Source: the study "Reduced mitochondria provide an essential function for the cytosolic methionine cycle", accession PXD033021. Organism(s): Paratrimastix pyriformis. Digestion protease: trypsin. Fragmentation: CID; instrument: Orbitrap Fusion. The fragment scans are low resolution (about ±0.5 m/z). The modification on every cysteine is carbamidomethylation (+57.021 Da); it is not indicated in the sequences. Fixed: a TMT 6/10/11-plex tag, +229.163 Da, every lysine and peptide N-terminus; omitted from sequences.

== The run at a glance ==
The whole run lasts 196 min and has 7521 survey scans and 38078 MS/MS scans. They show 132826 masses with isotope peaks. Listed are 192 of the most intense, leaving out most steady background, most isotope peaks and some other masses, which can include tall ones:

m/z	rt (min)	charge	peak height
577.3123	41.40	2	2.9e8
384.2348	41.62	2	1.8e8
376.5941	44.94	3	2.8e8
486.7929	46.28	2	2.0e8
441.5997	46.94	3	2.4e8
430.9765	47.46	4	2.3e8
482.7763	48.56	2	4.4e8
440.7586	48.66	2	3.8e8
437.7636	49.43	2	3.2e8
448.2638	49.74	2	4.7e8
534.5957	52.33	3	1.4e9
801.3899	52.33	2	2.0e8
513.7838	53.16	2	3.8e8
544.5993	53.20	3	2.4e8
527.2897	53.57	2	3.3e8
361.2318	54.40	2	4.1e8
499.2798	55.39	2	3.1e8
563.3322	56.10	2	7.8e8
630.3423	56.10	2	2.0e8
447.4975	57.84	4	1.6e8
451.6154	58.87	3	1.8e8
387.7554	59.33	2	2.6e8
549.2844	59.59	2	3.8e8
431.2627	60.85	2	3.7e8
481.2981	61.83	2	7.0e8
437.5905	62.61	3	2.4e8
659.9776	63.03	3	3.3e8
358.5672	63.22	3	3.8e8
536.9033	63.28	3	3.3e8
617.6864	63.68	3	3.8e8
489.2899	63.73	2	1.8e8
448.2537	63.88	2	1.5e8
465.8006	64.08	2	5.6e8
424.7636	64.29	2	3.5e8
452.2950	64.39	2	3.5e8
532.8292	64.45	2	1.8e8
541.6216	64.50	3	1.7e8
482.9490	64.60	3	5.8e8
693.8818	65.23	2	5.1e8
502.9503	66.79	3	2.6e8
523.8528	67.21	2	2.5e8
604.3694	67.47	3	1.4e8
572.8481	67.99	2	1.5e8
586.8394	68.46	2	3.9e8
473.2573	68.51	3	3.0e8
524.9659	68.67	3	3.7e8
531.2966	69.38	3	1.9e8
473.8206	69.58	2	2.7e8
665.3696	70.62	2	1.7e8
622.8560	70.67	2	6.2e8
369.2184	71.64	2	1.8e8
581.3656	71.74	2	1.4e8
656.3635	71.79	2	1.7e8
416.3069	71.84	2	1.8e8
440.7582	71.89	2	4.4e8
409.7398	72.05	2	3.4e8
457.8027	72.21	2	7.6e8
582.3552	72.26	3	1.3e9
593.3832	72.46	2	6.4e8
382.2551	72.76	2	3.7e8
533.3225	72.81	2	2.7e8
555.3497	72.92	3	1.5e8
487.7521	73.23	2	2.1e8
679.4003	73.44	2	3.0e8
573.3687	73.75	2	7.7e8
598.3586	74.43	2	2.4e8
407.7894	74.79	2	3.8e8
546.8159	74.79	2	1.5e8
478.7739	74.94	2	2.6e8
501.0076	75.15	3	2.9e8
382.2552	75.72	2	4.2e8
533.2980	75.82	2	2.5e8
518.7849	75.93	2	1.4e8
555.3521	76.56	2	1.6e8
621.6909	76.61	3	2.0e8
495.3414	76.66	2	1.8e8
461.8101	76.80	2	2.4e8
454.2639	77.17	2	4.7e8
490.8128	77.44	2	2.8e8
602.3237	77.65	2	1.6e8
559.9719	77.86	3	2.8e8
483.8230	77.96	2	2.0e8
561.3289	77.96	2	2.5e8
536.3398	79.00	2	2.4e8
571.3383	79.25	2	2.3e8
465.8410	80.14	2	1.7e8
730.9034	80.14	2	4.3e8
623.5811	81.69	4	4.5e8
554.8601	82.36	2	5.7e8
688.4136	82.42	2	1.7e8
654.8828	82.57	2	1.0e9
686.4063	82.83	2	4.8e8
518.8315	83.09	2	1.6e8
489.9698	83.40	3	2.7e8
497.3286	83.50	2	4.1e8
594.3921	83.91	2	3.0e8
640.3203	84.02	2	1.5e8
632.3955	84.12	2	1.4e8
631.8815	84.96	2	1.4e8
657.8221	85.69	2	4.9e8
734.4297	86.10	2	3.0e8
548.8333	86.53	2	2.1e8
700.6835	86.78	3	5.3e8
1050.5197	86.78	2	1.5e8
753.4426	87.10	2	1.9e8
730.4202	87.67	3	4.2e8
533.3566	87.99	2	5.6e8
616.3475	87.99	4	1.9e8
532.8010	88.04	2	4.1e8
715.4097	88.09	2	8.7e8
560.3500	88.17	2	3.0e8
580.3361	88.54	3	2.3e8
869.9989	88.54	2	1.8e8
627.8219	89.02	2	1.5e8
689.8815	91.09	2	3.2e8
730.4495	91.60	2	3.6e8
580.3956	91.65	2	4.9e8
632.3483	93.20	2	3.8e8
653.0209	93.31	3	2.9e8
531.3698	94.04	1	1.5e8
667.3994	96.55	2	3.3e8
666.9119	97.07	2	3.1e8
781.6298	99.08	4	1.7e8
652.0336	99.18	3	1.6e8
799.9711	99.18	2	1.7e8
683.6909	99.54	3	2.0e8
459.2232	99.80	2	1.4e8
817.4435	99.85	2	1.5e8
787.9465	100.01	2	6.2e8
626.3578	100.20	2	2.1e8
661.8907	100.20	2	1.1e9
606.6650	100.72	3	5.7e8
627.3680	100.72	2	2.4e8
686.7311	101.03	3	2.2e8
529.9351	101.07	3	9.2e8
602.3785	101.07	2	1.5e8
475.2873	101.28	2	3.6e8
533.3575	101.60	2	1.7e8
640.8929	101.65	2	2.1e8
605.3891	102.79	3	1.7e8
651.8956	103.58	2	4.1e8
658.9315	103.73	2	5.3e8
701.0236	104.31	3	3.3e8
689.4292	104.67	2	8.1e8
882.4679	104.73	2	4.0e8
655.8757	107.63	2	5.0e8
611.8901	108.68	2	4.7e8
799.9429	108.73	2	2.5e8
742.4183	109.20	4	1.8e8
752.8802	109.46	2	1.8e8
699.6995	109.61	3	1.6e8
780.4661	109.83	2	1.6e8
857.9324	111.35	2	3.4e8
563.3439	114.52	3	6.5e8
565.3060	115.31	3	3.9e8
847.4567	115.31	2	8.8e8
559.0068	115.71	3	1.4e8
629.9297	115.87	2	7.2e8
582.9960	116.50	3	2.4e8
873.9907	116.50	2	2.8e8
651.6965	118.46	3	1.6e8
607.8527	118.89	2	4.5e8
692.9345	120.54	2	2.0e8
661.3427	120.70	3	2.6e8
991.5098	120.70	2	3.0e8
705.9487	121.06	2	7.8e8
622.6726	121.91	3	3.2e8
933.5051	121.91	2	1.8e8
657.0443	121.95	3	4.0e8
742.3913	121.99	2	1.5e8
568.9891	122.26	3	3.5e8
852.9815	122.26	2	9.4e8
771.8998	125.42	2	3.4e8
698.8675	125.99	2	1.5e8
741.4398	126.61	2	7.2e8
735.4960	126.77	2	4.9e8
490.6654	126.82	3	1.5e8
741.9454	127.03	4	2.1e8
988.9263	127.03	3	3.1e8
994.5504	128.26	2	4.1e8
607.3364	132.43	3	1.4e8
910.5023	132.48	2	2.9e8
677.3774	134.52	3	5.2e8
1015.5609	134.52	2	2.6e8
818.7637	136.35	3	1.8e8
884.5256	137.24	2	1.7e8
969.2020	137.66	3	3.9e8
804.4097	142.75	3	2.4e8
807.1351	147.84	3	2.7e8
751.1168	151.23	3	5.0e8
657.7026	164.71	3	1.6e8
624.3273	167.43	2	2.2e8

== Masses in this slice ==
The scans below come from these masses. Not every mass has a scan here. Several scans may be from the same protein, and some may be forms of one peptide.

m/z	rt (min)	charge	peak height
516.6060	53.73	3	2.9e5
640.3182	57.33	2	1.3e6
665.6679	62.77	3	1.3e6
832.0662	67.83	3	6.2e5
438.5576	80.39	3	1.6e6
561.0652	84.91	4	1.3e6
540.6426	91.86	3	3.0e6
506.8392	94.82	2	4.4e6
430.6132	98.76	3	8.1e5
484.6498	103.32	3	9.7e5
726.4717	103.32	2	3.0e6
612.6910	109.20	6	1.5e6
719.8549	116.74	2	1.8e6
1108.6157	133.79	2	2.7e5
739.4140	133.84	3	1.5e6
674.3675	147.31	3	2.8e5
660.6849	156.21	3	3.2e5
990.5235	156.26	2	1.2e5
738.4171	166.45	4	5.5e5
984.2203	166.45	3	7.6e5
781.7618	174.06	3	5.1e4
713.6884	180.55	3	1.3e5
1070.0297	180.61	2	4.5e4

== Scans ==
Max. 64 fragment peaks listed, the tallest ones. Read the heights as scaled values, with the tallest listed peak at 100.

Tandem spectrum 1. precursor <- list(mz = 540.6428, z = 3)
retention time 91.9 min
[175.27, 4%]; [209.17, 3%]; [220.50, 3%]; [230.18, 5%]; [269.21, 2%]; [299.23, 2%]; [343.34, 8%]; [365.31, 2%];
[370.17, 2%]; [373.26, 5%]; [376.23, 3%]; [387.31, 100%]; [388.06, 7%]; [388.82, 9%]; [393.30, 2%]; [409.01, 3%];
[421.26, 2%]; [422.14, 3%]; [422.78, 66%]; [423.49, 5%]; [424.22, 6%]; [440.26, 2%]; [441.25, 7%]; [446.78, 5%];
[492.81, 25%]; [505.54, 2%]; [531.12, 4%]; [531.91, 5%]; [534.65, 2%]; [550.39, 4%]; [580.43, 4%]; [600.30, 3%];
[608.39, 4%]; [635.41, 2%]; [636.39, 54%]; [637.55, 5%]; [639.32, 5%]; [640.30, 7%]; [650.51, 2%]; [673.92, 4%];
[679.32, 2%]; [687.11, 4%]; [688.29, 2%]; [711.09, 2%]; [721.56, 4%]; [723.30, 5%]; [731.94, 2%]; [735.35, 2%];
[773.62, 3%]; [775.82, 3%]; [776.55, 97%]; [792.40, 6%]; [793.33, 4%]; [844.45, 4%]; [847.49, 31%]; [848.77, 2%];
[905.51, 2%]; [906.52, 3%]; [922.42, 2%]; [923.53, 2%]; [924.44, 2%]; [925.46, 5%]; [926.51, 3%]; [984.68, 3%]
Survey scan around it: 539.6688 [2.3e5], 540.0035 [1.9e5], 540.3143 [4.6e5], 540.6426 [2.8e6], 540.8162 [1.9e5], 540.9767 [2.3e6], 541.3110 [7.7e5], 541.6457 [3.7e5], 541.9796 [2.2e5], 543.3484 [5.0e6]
Assignments: y1 175.27, y3 421.26, y4 550.39, y6 776.55, y6^2 388.82, y7 847.49, y8 984.68, y8^2 492.81, b1 343.34, b4 636.39, b5 773.62, b5^2 387.31, b6 844.45, b6^2 422.78, b10^2 673.92, b4 iso1 637.55
Suggested sequence: LPPVHAPEEFVR
Confidence: 0.99
Not ruled out: none found
From: E3 ubiquitin-protein ligase (PAPYR_3188, A0ABQ8UN07)

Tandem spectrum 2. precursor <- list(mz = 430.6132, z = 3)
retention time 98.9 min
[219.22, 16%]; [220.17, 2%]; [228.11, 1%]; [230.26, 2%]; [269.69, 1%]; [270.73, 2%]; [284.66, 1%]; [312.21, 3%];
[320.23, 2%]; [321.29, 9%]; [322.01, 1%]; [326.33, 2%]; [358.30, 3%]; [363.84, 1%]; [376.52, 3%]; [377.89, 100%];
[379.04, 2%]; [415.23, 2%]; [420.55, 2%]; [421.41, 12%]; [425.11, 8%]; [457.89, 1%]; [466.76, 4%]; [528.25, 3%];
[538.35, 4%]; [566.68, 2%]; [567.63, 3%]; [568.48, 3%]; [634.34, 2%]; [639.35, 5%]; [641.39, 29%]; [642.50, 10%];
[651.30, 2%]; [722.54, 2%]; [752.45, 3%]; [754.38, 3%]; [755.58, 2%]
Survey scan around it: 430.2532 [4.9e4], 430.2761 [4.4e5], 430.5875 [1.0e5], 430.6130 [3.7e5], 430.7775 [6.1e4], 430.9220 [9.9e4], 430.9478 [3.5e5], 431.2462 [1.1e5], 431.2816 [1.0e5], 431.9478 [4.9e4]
Assignments: y2 312.21, y4 538.35, y5 651.30, y8^2 466.76, b1 358.30, b4 639.35, b5 752.45, y5-NH3 634.34
Suggested sequence: QPLALLLHR
Confidence: 0.90
Not ruled out: none found
From: E3 ubiquitin-protein ligase (PAPYR_3188, A0ABQ8UN07)

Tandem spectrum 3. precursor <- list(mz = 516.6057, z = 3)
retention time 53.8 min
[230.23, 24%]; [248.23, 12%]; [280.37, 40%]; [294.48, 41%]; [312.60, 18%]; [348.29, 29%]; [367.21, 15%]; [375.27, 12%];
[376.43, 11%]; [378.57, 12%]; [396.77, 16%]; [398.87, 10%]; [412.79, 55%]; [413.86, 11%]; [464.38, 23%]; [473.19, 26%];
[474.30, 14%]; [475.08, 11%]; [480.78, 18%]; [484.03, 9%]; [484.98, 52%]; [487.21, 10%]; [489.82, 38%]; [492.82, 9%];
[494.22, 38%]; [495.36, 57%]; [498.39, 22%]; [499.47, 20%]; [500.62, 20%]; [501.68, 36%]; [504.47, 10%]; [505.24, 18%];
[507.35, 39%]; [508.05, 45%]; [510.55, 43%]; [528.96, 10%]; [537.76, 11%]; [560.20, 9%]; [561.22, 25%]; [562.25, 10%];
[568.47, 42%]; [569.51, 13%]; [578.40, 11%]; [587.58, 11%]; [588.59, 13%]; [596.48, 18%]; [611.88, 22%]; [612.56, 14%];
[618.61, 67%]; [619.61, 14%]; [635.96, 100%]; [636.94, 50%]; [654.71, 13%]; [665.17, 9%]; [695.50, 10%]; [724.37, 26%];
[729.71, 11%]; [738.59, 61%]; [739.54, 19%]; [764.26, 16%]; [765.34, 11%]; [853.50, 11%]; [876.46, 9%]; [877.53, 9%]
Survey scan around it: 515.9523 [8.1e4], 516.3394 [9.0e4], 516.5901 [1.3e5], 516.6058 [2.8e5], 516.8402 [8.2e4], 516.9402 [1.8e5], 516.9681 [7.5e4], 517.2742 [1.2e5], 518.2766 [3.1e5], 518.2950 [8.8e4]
Assignments: y3 375.27, y5 561.22, y6 724.37, y7 853.50, b1 367.21, b2 495.36, b2^2 248.23, b3^2 312.60, b4^2 348.29, b5^2 412.79, b6^2 494.22, b7^2 537.76, b8^2 587.58, prec-H2O^3 510.55, y5 iso1 562.25
Suggested sequence: HQEAEYSVSLR
Confidence: 0.99
Not ruled out: none found
From: E3 ubiquitin-protein ligase (PAPYR_3188, A0ABQ8UN07)

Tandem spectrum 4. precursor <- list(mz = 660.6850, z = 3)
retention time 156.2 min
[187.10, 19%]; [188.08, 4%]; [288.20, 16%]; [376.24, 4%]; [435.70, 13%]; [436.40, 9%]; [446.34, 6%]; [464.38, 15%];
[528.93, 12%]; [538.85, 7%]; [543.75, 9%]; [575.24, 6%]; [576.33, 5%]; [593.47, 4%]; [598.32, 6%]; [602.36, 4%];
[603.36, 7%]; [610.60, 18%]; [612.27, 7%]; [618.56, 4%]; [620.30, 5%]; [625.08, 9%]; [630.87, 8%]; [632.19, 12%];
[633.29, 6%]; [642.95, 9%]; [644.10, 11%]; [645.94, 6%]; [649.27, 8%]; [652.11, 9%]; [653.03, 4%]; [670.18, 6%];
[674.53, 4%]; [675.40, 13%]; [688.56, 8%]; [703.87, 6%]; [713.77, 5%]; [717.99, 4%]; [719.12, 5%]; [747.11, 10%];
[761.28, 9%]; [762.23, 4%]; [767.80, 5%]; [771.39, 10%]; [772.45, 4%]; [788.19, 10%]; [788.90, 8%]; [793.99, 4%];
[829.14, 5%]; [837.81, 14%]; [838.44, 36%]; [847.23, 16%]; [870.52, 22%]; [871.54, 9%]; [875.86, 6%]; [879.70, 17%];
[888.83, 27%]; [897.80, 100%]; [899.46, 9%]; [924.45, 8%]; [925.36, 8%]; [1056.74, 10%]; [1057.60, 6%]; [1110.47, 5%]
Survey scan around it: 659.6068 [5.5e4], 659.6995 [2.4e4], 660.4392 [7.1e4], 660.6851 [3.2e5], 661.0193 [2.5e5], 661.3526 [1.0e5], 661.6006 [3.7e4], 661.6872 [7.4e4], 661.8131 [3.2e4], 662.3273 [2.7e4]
Assignments: y2 187.10, y3 288.20, y6 575.24, y7 632.19, y8 761.28, y9 924.45, y11 1110.47, b5 771.39, b6 870.52, b7^2 464.38, b8 1056.74, b8^2 528.93, b9^2 610.60, b12^2 747.11, b14^2 847.23, b15^2 897.80, b14-H2O^2 838.44, a7 899.46, y7 iso1 633.29, y8 iso1 762.23, b5 iso1 772.45, b6 iso1 871.54, b8 iso1 1057.60
Suggested sequence: VLSELVGEYEGSTVTPA
Confidence: 0.90
Not ruled out: none found
From: E3 ubiquitin-protein ligase (PAPYR_3188, A0ABQ8UN07)

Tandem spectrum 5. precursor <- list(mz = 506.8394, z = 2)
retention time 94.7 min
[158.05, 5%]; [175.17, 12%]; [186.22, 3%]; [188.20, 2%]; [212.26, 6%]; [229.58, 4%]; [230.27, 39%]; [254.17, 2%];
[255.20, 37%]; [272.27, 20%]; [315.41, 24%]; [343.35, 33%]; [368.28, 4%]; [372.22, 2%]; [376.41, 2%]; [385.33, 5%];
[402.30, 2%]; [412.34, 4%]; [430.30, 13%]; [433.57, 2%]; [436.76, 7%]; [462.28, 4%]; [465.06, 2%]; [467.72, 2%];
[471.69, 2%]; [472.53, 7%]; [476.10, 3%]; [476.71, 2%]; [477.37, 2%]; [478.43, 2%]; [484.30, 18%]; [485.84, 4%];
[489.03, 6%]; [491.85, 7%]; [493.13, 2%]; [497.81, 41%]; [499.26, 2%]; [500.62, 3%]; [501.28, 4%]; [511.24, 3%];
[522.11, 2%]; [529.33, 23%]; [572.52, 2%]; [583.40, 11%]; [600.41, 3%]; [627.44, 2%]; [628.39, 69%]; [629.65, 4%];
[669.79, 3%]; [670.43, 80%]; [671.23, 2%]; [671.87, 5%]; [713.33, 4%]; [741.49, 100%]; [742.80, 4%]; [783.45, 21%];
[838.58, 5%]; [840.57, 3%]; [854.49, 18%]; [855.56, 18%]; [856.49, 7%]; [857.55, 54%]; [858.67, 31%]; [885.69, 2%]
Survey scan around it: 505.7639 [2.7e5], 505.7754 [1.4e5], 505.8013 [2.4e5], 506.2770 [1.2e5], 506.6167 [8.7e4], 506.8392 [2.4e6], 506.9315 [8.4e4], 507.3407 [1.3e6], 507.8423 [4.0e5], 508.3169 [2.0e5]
Assignments: y1 175.17, y2 272.27, y3 385.33, y4 484.30, y5 583.40, y6 670.43, b1 343.35, b2 430.30, b3 529.33, b4 628.39, b5 741.49, b6 838.58, y1-NH3 158.05, y2-H2O 254.17, y2-NH3 255.20, y3-NH3 368.28, b2-H2O 412.34, a1 315.41, a2 402.30, a3 501.28, a4 600.41, prec-H2O^2 497.81
Suggested sequence: ISVVIPR
Confidence: 0.95
Not ruled out: none found
From: E3 ubiquitin-protein ligase (PAPYR_3188, A0ABQ8UN07)

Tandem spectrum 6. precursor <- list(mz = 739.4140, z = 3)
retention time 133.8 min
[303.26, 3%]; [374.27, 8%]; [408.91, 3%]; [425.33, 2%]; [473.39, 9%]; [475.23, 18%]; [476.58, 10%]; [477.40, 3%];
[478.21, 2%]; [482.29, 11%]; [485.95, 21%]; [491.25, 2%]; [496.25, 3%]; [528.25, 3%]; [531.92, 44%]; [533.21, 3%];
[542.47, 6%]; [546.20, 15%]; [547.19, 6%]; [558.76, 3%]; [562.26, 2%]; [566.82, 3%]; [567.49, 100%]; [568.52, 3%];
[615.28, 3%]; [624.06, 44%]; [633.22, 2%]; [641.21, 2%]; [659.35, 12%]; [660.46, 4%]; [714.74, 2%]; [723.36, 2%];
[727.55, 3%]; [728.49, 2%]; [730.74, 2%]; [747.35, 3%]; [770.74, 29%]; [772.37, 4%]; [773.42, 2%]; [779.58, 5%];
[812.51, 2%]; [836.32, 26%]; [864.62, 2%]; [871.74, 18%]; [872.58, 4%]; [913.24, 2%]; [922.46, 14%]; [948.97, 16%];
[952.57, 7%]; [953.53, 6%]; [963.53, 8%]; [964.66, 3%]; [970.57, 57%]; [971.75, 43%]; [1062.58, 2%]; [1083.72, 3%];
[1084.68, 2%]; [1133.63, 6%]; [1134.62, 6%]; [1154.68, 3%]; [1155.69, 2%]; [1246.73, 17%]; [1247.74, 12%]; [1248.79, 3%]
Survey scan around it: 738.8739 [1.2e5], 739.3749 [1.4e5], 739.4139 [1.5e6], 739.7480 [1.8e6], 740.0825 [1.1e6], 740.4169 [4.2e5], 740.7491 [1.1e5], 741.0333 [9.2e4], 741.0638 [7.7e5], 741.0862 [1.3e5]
Assignments: y2 303.26, y3 374.27, y4 475.23, y5 546.20, y6 659.35, y9 970.57, y9^2 485.95, y10 1083.72, y10^2 542.47, y11 1154.68, b2 491.25, b3 562.26, b5 747.35, b7 963.53, b7^2 482.29, b8 1062.58, b8^2 531.92, b9 1133.63, b9^2 567.49, b10 1246.73, b10^2 624.06, b13^2 779.58, b14^2 836.32, b15^2 871.74, b16^2 922.46, y5-H2O 528.25, y9-H2O 952.57, b13-H2O^2 770.74, y5 iso1 547.19, y6 iso1 660.46, b7 iso1 964.66, y9 iso1 971.75, y10 iso1 1084.68, b9 iso1 1134.62, y11 iso1 1155.69, b10 iso1 1247.74
Suggested sequence: NFAANSEVALPTLLATAQR
Confidence: 0.99
Not ruled out: none found
From: E3 ubiquitin-protein ligase (PAPYR_3188, A0ABQ8UN07)

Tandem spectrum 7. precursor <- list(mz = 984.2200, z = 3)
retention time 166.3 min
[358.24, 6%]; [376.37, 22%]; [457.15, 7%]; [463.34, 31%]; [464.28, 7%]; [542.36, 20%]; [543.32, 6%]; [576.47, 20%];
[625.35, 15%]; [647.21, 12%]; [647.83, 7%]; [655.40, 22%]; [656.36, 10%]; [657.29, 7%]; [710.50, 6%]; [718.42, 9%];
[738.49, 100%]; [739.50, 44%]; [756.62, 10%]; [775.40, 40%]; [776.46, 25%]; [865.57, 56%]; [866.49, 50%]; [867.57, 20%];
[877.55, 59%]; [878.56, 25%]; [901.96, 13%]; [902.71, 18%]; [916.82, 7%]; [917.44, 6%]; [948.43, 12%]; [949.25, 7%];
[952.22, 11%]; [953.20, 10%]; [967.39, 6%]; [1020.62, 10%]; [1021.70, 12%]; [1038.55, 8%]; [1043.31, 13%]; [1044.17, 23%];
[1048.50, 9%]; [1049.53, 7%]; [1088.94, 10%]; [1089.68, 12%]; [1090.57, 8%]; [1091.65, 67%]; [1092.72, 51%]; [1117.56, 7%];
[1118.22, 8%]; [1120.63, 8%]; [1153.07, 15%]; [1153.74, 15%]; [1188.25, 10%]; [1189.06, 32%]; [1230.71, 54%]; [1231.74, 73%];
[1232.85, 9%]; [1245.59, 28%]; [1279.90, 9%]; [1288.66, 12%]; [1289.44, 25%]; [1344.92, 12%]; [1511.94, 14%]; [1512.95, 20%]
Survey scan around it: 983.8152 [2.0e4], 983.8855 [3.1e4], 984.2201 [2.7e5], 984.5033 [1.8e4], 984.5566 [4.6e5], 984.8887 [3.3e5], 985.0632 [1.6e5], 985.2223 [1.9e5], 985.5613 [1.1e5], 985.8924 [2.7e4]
Assignments: y1 376.37, y2 463.34, y3 576.47, y5 718.42, y6 775.40, y8 1048.50, y16^2 902.71, b3 542.36, b4 655.40, b6 865.57, b14^2 738.49, b17^2 916.82, b18^2 952.22, b20^2 1088.94, b21^2 1117.56, b22^2 1153.07, b23^2 1188.25, y24-H2O^2 1231.74, y2 iso1 464.28, b3 iso1 543.32, b4 iso1 656.36, y6 iso1 776.46, y8 iso1 1049.53
Suggested sequence: QIALPIPGAGEGAAQDLACIGAALSK
Confidence: 0.99
Not ruled out: none found
From: E3 ubiquitin-protein ligase (PAPYR_3188, A0ABQ8UN07)

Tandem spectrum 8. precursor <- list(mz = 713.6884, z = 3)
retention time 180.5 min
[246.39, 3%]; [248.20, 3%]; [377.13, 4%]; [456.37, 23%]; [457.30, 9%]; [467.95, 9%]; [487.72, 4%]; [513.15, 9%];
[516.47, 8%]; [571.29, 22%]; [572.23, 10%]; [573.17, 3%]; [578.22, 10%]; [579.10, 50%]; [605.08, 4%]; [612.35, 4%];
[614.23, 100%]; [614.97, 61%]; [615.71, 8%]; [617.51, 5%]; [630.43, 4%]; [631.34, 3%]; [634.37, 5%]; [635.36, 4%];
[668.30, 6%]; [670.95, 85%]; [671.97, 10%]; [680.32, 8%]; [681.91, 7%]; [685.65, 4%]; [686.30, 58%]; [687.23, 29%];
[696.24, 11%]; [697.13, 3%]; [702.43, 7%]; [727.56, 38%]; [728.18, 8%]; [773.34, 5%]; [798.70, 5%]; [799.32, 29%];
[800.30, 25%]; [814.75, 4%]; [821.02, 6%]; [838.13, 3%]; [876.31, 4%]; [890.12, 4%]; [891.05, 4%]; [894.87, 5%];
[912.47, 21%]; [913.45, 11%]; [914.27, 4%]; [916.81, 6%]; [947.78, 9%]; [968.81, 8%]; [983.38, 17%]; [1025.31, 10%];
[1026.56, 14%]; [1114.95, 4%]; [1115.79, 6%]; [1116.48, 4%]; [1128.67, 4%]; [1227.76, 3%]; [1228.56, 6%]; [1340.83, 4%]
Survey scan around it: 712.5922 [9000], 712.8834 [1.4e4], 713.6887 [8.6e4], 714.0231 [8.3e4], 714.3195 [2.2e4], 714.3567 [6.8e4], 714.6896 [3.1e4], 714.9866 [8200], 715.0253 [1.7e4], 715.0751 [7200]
Assignments: y4 456.37, y5 571.29, y6 686.30, y7 799.32, y11 1227.76, b1 377.13, b6 1025.31, b6^2 513.15, b7^2 579.10, b9^2 670.95, b10^2 727.56, b14^2 947.78, y6-H2O 668.30, b8^2 or y11^2 614.23, y8 or b5 912.47, y9 or b15^2 983.38, y4 iso1 457.30, y5 iso1 572.23, y6 iso1 687.23
Suggested sequence: FMEDCIMALLDDPLAR
Confidence: 0.99
Not ruled out: none found
From: E3 ubiquitin-protein ligase (PAPYR_3188, A0ABQ8UN07)

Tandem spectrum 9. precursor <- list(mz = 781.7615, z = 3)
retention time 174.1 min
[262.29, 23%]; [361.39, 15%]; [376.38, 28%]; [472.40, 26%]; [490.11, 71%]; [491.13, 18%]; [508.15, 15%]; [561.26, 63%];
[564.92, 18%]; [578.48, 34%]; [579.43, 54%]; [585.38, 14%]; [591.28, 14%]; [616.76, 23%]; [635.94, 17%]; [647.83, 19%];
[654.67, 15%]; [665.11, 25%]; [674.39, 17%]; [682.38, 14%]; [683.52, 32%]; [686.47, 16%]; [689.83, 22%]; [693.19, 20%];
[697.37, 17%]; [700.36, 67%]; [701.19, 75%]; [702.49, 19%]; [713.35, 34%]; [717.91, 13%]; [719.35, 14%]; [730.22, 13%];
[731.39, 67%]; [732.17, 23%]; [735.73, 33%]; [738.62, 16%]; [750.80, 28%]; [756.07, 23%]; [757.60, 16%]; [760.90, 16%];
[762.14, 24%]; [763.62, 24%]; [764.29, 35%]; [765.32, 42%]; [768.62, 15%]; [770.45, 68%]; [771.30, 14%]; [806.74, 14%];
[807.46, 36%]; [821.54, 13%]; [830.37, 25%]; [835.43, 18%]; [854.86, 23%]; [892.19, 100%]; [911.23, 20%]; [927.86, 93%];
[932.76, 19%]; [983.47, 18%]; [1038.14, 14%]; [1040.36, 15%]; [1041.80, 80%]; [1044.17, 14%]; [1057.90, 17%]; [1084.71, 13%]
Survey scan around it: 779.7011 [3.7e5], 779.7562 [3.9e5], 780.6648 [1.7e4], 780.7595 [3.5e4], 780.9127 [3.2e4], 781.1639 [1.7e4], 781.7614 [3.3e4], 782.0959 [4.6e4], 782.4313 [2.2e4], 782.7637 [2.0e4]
Assignments: y4 490.11, y5 561.26, y6 674.39, y7 731.39, y8 830.37, b10^2 693.19, b11^2 757.60, b13^2 835.43, b14^2 892.19, b15^2 927.86, b17^2 1041.80, b4-H2O 682.38, b4 or y13^2 700.36, y4 iso1 491.13
Suggested sequence: EDIIPM[Oxidation]VLLDEVGLAEVSR
Confidence: 0.90
Not ruled out: none found
From: E3 ubiquitin-protein ligase (PAPYR_3188, A0ABQ8UN07)

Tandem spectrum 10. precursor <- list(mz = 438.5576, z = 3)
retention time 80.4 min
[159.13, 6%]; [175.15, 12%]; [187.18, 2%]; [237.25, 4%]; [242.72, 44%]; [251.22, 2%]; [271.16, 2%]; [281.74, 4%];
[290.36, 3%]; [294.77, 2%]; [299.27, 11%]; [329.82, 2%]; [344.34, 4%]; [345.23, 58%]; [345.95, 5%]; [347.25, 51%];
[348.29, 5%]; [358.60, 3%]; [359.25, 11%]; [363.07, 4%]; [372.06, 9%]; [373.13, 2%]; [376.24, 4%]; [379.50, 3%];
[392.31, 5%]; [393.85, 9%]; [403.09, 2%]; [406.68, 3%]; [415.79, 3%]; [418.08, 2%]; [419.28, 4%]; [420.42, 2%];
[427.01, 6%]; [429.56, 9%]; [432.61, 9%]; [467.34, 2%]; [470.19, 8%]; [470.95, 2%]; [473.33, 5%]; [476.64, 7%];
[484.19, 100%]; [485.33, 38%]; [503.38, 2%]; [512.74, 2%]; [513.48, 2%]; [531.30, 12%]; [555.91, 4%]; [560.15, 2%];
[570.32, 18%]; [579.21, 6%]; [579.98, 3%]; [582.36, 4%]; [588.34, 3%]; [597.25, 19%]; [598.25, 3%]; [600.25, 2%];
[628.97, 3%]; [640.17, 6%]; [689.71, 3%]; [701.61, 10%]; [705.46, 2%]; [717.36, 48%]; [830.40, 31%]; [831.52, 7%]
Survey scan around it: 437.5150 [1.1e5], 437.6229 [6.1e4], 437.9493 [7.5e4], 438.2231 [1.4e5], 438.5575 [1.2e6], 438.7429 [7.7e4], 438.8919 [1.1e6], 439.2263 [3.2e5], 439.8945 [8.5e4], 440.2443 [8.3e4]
Assignments: y1 175.15, y3 347.25, y4^2 242.72, y5 597.25, y5^2 299.27, y6^2 392.31, b1 345.23, b2 531.30, b3 717.36, b3^2 359.25, b4 830.40, b4^2 415.79, b7^2 570.32, y4 or b5^2 484.19, prec-H2O^3 432.61, imm. W 159.13, y5 iso1 598.25, b4 iso1 831.52
Suggested sequence: DWWLHGDR
Confidence: 0.99
Not ruled out: none found
From: E3 ubiquitin-protein ligase (PAPYR_3188, A0ABQ8UN07)

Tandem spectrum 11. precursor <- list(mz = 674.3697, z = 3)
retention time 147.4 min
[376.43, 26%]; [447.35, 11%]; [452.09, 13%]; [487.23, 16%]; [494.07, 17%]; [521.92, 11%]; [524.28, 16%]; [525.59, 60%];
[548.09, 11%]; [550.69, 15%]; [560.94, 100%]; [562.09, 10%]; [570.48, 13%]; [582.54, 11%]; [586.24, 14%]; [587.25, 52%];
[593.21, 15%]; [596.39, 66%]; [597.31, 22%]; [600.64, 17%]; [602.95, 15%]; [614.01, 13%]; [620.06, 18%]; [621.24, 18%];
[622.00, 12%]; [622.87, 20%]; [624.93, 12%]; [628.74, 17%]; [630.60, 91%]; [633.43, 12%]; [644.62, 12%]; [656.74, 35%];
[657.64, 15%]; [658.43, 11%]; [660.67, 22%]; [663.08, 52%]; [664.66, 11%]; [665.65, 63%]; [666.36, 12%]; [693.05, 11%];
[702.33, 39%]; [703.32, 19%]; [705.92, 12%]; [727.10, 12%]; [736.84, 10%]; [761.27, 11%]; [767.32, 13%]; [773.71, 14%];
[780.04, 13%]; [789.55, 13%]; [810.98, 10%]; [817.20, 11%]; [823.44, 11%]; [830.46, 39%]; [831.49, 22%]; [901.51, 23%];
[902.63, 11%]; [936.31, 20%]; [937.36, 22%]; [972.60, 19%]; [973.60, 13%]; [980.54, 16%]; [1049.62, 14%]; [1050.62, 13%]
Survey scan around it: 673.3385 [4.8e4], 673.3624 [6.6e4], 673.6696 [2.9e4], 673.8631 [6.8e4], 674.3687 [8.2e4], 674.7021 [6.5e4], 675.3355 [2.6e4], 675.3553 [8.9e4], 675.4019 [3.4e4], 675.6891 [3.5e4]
Assignments: y5 587.25, y6 702.33, y7 830.46, y8 901.51, y9 972.60, b2 524.28, b5 823.44, b7 1049.62, b8^2 560.94, b9^2 596.39, b10^2 660.67, b13^2 817.20, y6 iso1 703.32, y7 iso1 831.49, y8 iso1 902.63, y9 iso1 973.60
Suggested sequence: FFPSDLLAAQDPTTLR
Confidence: 0.99
Not ruled out: none found
From: a variant or close relative of E3 ubiquitin-protein ligase (PAPYR_3188, A0ABQ8UN07)

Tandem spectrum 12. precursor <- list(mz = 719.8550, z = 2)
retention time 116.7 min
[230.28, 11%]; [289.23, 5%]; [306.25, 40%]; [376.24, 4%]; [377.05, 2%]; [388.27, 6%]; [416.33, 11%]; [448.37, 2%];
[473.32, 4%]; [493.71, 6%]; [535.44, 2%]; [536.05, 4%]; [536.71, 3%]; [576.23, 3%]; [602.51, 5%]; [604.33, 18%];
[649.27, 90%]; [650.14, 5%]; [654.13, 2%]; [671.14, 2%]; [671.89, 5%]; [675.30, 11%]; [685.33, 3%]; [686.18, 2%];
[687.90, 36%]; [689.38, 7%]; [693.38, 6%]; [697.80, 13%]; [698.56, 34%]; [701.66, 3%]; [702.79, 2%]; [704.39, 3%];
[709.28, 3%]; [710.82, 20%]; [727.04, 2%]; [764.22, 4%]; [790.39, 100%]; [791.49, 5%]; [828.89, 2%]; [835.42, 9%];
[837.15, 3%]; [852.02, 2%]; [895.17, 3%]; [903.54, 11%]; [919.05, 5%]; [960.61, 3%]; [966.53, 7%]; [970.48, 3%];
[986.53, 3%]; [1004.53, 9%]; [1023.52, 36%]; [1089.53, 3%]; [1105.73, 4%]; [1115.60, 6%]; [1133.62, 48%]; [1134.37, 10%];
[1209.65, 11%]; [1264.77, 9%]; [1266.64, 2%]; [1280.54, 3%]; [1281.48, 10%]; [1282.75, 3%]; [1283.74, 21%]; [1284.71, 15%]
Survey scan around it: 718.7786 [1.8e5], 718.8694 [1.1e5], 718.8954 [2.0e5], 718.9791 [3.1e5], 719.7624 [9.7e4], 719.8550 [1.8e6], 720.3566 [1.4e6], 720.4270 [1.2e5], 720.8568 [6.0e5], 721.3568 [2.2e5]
Assignments: y2 306.25, y5 649.27, y7 835.42, y8 966.53, y9 1023.52, b1 416.33, b2 473.32, b3 604.33, b4 675.30, b5 790.39, b6 903.54, b7 1004.53, b8 1133.62, b9 1264.77, y2-NH3 289.23, b7-H2O 986.53, b8-H2O 1115.60, a1 388.27, prec-H2O^2 710.82, y5 iso1 650.14, b5 iso1 791.49
Suggested sequence: WGMADLTEMR
Confidence: 0.99
Not ruled out: none found
From: E3 ubiquitin-protein ligase (PAPYR_3188, A0ABQ8UN07)

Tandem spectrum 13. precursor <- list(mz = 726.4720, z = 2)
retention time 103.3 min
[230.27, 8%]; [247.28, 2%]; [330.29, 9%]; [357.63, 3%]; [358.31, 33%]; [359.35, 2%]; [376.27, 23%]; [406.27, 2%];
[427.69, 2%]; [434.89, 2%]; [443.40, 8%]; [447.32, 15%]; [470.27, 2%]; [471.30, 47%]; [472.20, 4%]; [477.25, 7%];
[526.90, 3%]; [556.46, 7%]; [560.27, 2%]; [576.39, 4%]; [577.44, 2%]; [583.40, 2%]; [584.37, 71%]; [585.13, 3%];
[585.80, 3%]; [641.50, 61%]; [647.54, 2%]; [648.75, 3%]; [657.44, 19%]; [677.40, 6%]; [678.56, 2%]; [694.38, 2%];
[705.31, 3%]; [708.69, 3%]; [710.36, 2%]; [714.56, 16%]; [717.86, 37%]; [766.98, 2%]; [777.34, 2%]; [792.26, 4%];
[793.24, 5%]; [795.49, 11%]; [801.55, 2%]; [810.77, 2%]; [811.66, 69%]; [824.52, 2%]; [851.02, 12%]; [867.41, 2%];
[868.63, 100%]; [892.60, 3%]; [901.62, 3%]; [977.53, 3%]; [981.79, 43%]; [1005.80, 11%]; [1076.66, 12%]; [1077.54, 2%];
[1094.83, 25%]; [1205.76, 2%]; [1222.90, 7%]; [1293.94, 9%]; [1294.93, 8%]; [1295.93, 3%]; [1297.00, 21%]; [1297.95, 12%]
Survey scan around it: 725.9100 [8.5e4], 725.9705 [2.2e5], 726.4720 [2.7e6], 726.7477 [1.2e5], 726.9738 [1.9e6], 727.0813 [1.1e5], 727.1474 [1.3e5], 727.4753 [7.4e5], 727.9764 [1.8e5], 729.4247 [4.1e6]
Assignments: y1 376.27, y2 447.32, y4 657.44, y5 714.56, y6 811.66, y6^2 406.27, y7 868.63, y7^2 434.89, y8 981.79, y9 1094.83, b1 358.31, b2 471.30, b3 584.37, b4 641.50, b6 795.49, b7 892.60, b8 1005.80, b9 1076.66, a1 330.29, a2 443.40, a3 556.46, prec-H2O^2 717.86, b2 iso1 472.20, b9 iso1 1077.54
Suggested sequence: QLLGPGPLAK
Confidence: 0.99
Not ruled out: none found
From: E3 ubiquitin-protein ligase (PAPYR_3188, A0ABQ8UN07)

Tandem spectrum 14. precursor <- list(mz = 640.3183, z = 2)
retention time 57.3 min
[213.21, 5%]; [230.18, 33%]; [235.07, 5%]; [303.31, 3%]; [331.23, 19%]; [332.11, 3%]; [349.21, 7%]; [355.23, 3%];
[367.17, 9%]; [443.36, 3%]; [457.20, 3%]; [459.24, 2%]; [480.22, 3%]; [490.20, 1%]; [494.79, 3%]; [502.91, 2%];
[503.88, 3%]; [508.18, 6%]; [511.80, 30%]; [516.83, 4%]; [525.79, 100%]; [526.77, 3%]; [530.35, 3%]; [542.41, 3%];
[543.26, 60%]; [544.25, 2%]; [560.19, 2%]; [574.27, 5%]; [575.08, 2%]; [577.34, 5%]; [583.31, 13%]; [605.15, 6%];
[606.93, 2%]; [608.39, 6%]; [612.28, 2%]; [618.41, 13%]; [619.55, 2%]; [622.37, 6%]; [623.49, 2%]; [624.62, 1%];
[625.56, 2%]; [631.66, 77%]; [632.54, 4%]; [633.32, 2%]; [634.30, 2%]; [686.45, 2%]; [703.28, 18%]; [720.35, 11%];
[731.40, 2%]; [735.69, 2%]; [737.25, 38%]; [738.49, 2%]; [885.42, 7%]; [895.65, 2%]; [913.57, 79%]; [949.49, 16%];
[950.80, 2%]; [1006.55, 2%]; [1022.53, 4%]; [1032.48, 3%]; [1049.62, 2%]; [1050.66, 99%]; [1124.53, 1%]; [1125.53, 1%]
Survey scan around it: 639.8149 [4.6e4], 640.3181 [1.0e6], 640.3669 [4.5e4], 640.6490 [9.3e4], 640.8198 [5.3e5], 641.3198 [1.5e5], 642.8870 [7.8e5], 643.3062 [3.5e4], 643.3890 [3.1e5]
Assignments: y2 230.18, y3 367.17, y4 480.22, y5 577.34, y6 737.25, y8 949.49, b1 331.23, b3 543.26, b4 703.28, b6 913.57, b7 1050.66, b7^2 525.79, y2-NH3 213.21, y3-H2O 349.21, y6-NH3 720.35, b7-H2O 1032.48, a1 303.31, a7 1022.53, prec-H2O^2 631.66, b3 iso1 544.25
Suggested sequence: TPDCPIHPN
Confidence: 0.99
Not ruled out: none found
From: E3 ubiquitin-protein ligase (PAPYR_3188, A0ABQ8UN07)

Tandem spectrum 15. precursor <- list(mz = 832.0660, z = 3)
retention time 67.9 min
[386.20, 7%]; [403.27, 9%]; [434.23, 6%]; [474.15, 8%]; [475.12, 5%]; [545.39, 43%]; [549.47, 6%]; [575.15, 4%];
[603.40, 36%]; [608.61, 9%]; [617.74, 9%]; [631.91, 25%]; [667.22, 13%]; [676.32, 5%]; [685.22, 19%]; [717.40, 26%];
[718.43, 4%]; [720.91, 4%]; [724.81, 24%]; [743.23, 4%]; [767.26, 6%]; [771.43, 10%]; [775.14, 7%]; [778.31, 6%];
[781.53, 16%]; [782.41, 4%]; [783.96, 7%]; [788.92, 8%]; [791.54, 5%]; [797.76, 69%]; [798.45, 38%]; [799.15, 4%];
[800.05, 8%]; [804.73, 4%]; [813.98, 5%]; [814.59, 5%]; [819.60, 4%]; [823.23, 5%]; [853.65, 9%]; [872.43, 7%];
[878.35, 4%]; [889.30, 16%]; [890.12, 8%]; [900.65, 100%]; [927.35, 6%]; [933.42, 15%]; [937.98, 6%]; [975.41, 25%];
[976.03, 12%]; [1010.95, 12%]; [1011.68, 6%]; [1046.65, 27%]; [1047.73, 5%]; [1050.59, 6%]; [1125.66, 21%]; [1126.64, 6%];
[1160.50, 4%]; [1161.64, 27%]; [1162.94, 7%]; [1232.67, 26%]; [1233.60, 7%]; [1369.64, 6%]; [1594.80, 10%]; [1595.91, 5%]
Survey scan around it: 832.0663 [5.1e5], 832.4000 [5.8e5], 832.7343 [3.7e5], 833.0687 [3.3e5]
Assignments: y3 403.27, y4 474.15, y5 545.39, y7 717.40, y9 933.42, y11 1161.64, y12 1232.67, y13 1369.64, y13^2 685.22, y14^2 720.91, y16 1594.80, y16^2 797.76, b4 603.40, b6 771.43, b7 900.65, b10 1125.66, b11^2 631.91, b12^2 667.22, b13^2 724.81, b14^2 781.53, b18^2 975.41, y16-H2O^2 788.92, y17-H2O^2 853.65, b19^2 or y20^2 1010.95, y10 or b20^2 1046.65, y7 iso1 718.43, b10 iso1 1126.64, y12 iso1 1233.60, y16 iso1 1595.91
Suggested sequence: TSGQPAEPGAHADLTDGDAAPMR
Confidence: 0.99
Not ruled out: none found
From: E3 ubiquitin-protein ligase (PAPYR_3188, A0ABQ8UN07)

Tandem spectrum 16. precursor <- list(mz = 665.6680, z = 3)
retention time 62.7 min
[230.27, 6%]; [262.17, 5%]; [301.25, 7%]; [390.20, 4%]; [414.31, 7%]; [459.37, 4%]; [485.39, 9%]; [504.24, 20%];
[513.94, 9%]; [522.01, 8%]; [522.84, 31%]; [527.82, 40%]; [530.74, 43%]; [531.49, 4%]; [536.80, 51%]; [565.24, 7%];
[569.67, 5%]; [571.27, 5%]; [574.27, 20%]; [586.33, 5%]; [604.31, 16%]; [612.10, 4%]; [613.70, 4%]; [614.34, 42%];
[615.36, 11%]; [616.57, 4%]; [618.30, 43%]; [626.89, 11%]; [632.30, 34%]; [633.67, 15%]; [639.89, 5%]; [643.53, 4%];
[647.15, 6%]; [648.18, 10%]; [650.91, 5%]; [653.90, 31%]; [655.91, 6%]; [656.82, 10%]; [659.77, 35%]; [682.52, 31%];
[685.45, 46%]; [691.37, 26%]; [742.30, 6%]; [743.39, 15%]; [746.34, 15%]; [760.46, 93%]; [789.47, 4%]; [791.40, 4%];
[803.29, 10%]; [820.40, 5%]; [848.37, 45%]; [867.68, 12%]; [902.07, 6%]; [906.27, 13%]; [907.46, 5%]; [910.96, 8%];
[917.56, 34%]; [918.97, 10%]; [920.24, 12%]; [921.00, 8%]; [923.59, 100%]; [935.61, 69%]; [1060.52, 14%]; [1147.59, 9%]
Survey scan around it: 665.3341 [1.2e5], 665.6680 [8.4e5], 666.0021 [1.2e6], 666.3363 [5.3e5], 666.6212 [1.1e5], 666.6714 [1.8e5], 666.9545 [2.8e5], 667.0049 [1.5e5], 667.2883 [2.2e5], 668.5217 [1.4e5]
Assignments: y2 262.17, y3 390.20, y4 504.24, y5 632.30, y6 760.46, y7 923.59, y8 1060.52, y8^2 530.74, y9 1147.59, y9^2 574.27, y10^2 655.91, y11^2 691.37, y13^2 791.40, b1 301.25, b2 414.31, b3 485.39, b4 614.34, b5 685.45, b7 935.61, b8^2 536.80, b9^2 618.30, b10^2 682.52, b11^2 746.34, b12^2 803.29, b13^2 867.68, b14^2 910.96, y6-H2O 742.30, y6-NH3 743.39, b7-H2O^2 459.37, b14-H2O^2 902.07, y8-H2O^2 or y13-H2O^3 522.01, b8-H2O^2 or y13^3 527.82, b6 or y14^2 848.37, prec-H2O^3 659.77, b4 iso1 615.36
Suggested sequence: AIAEAYSHYQQNQSR
Confidence: 0.99
Not ruled out: none found
From: E3 ubiquitin-protein ligase (PAPYR_3188, A0ABQ8UN07)

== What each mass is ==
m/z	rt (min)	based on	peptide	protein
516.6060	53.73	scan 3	HQEAEYSVSLR	E3 ubiquitin-protein ligase (A0ABQ8UN07)
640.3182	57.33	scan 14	TPDCPIHPN	E3 ubiquitin-protein ligase (A0ABQ8UN07)
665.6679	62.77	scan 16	AIAEAYSHYQQNQSR	E3 ubiquitin-protein ligase (A0ABQ8UN07)
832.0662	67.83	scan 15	TSGQPAEPGAHADLTDGDAAPMR	E3 ubiquitin-protein ligase (A0ABQ8UN07)
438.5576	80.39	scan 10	DWWLHGDR	E3 ubiquitin-protein ligase (A0ABQ8UN07)
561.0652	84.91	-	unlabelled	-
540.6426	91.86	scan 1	LPPVHAPEEFVR	E3 ubiquitin-protein ligase (A0ABQ8UN07)
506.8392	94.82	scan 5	ISVVIPR	E3 ubiquitin-protein ligase (A0ABQ8UN07)
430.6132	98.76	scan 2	QPLALLLHR	E3 ubiquitin-protein ligase (A0ABQ8UN07)
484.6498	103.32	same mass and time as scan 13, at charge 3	QLLGPGPLAK	E3 ubiquitin-protein ligase (A0ABQ8UN07)
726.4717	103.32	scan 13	QLLGPGPLAK	E3 ubiquitin-protein ligase (A0ABQ8UN07)
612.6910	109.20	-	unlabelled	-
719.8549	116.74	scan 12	WGMADLTEMR	E3 ubiquitin-protein ligase (A0ABQ8UN07)
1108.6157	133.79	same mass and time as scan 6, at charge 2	NFAANSEVALPTLLATAQR	E3 ubiquitin-protein ligase (A0ABQ8UN07)
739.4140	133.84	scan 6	NFAANSEVALPTLLATAQR	E3 ubiquitin-protein ligase (A0ABQ8UN07)
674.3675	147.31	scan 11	FFPSDLLAAQDPTTLR	a variant or close relative of E3 ubiquitin-protein ligase (A0ABQ8UN07)
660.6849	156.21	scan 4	VLSELVGEYEGSTVTPA	E3 ubiquitin-protein ligase (A0ABQ8UN07)
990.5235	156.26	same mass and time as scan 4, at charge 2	VLSELVGEYEGSTVTPA	E3 ubiquitin-protein ligase (A0ABQ8UN07)
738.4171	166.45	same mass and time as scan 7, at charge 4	QIALPIPGAGEGAAQDLACIGAALSK	E3 ubiquitin-protein ligase (A0ABQ8UN07)
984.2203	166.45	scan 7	QIALPIPGAGEGAAQDLACIGAALSK	E3 ubiquitin-protein ligase (A0ABQ8UN07)
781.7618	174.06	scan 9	EDIIPM[Oxidation]VLLDEVGLAEVSR	E3 ubiquitin-protein ligase (A0ABQ8UN07)
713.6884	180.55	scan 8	FMEDCIMALLDDPLAR	E3 ubiquitin-protein ligase (A0ABQ8UN07)
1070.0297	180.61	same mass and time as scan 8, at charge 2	FMEDCIMALLDDPLAR	E3 ubiquitin-protein ligase (A0ABQ8UN07)

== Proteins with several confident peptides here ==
- Scans 1, 2, 3, 4, 5, 6, 7, 8, 9, 10, 11, 12, 13, 14, 15 and 16: 16 peptides of E3 ubiquitin-protein ligase (PAPYR_3188, A0ABQ8UN07) or of its close relatives.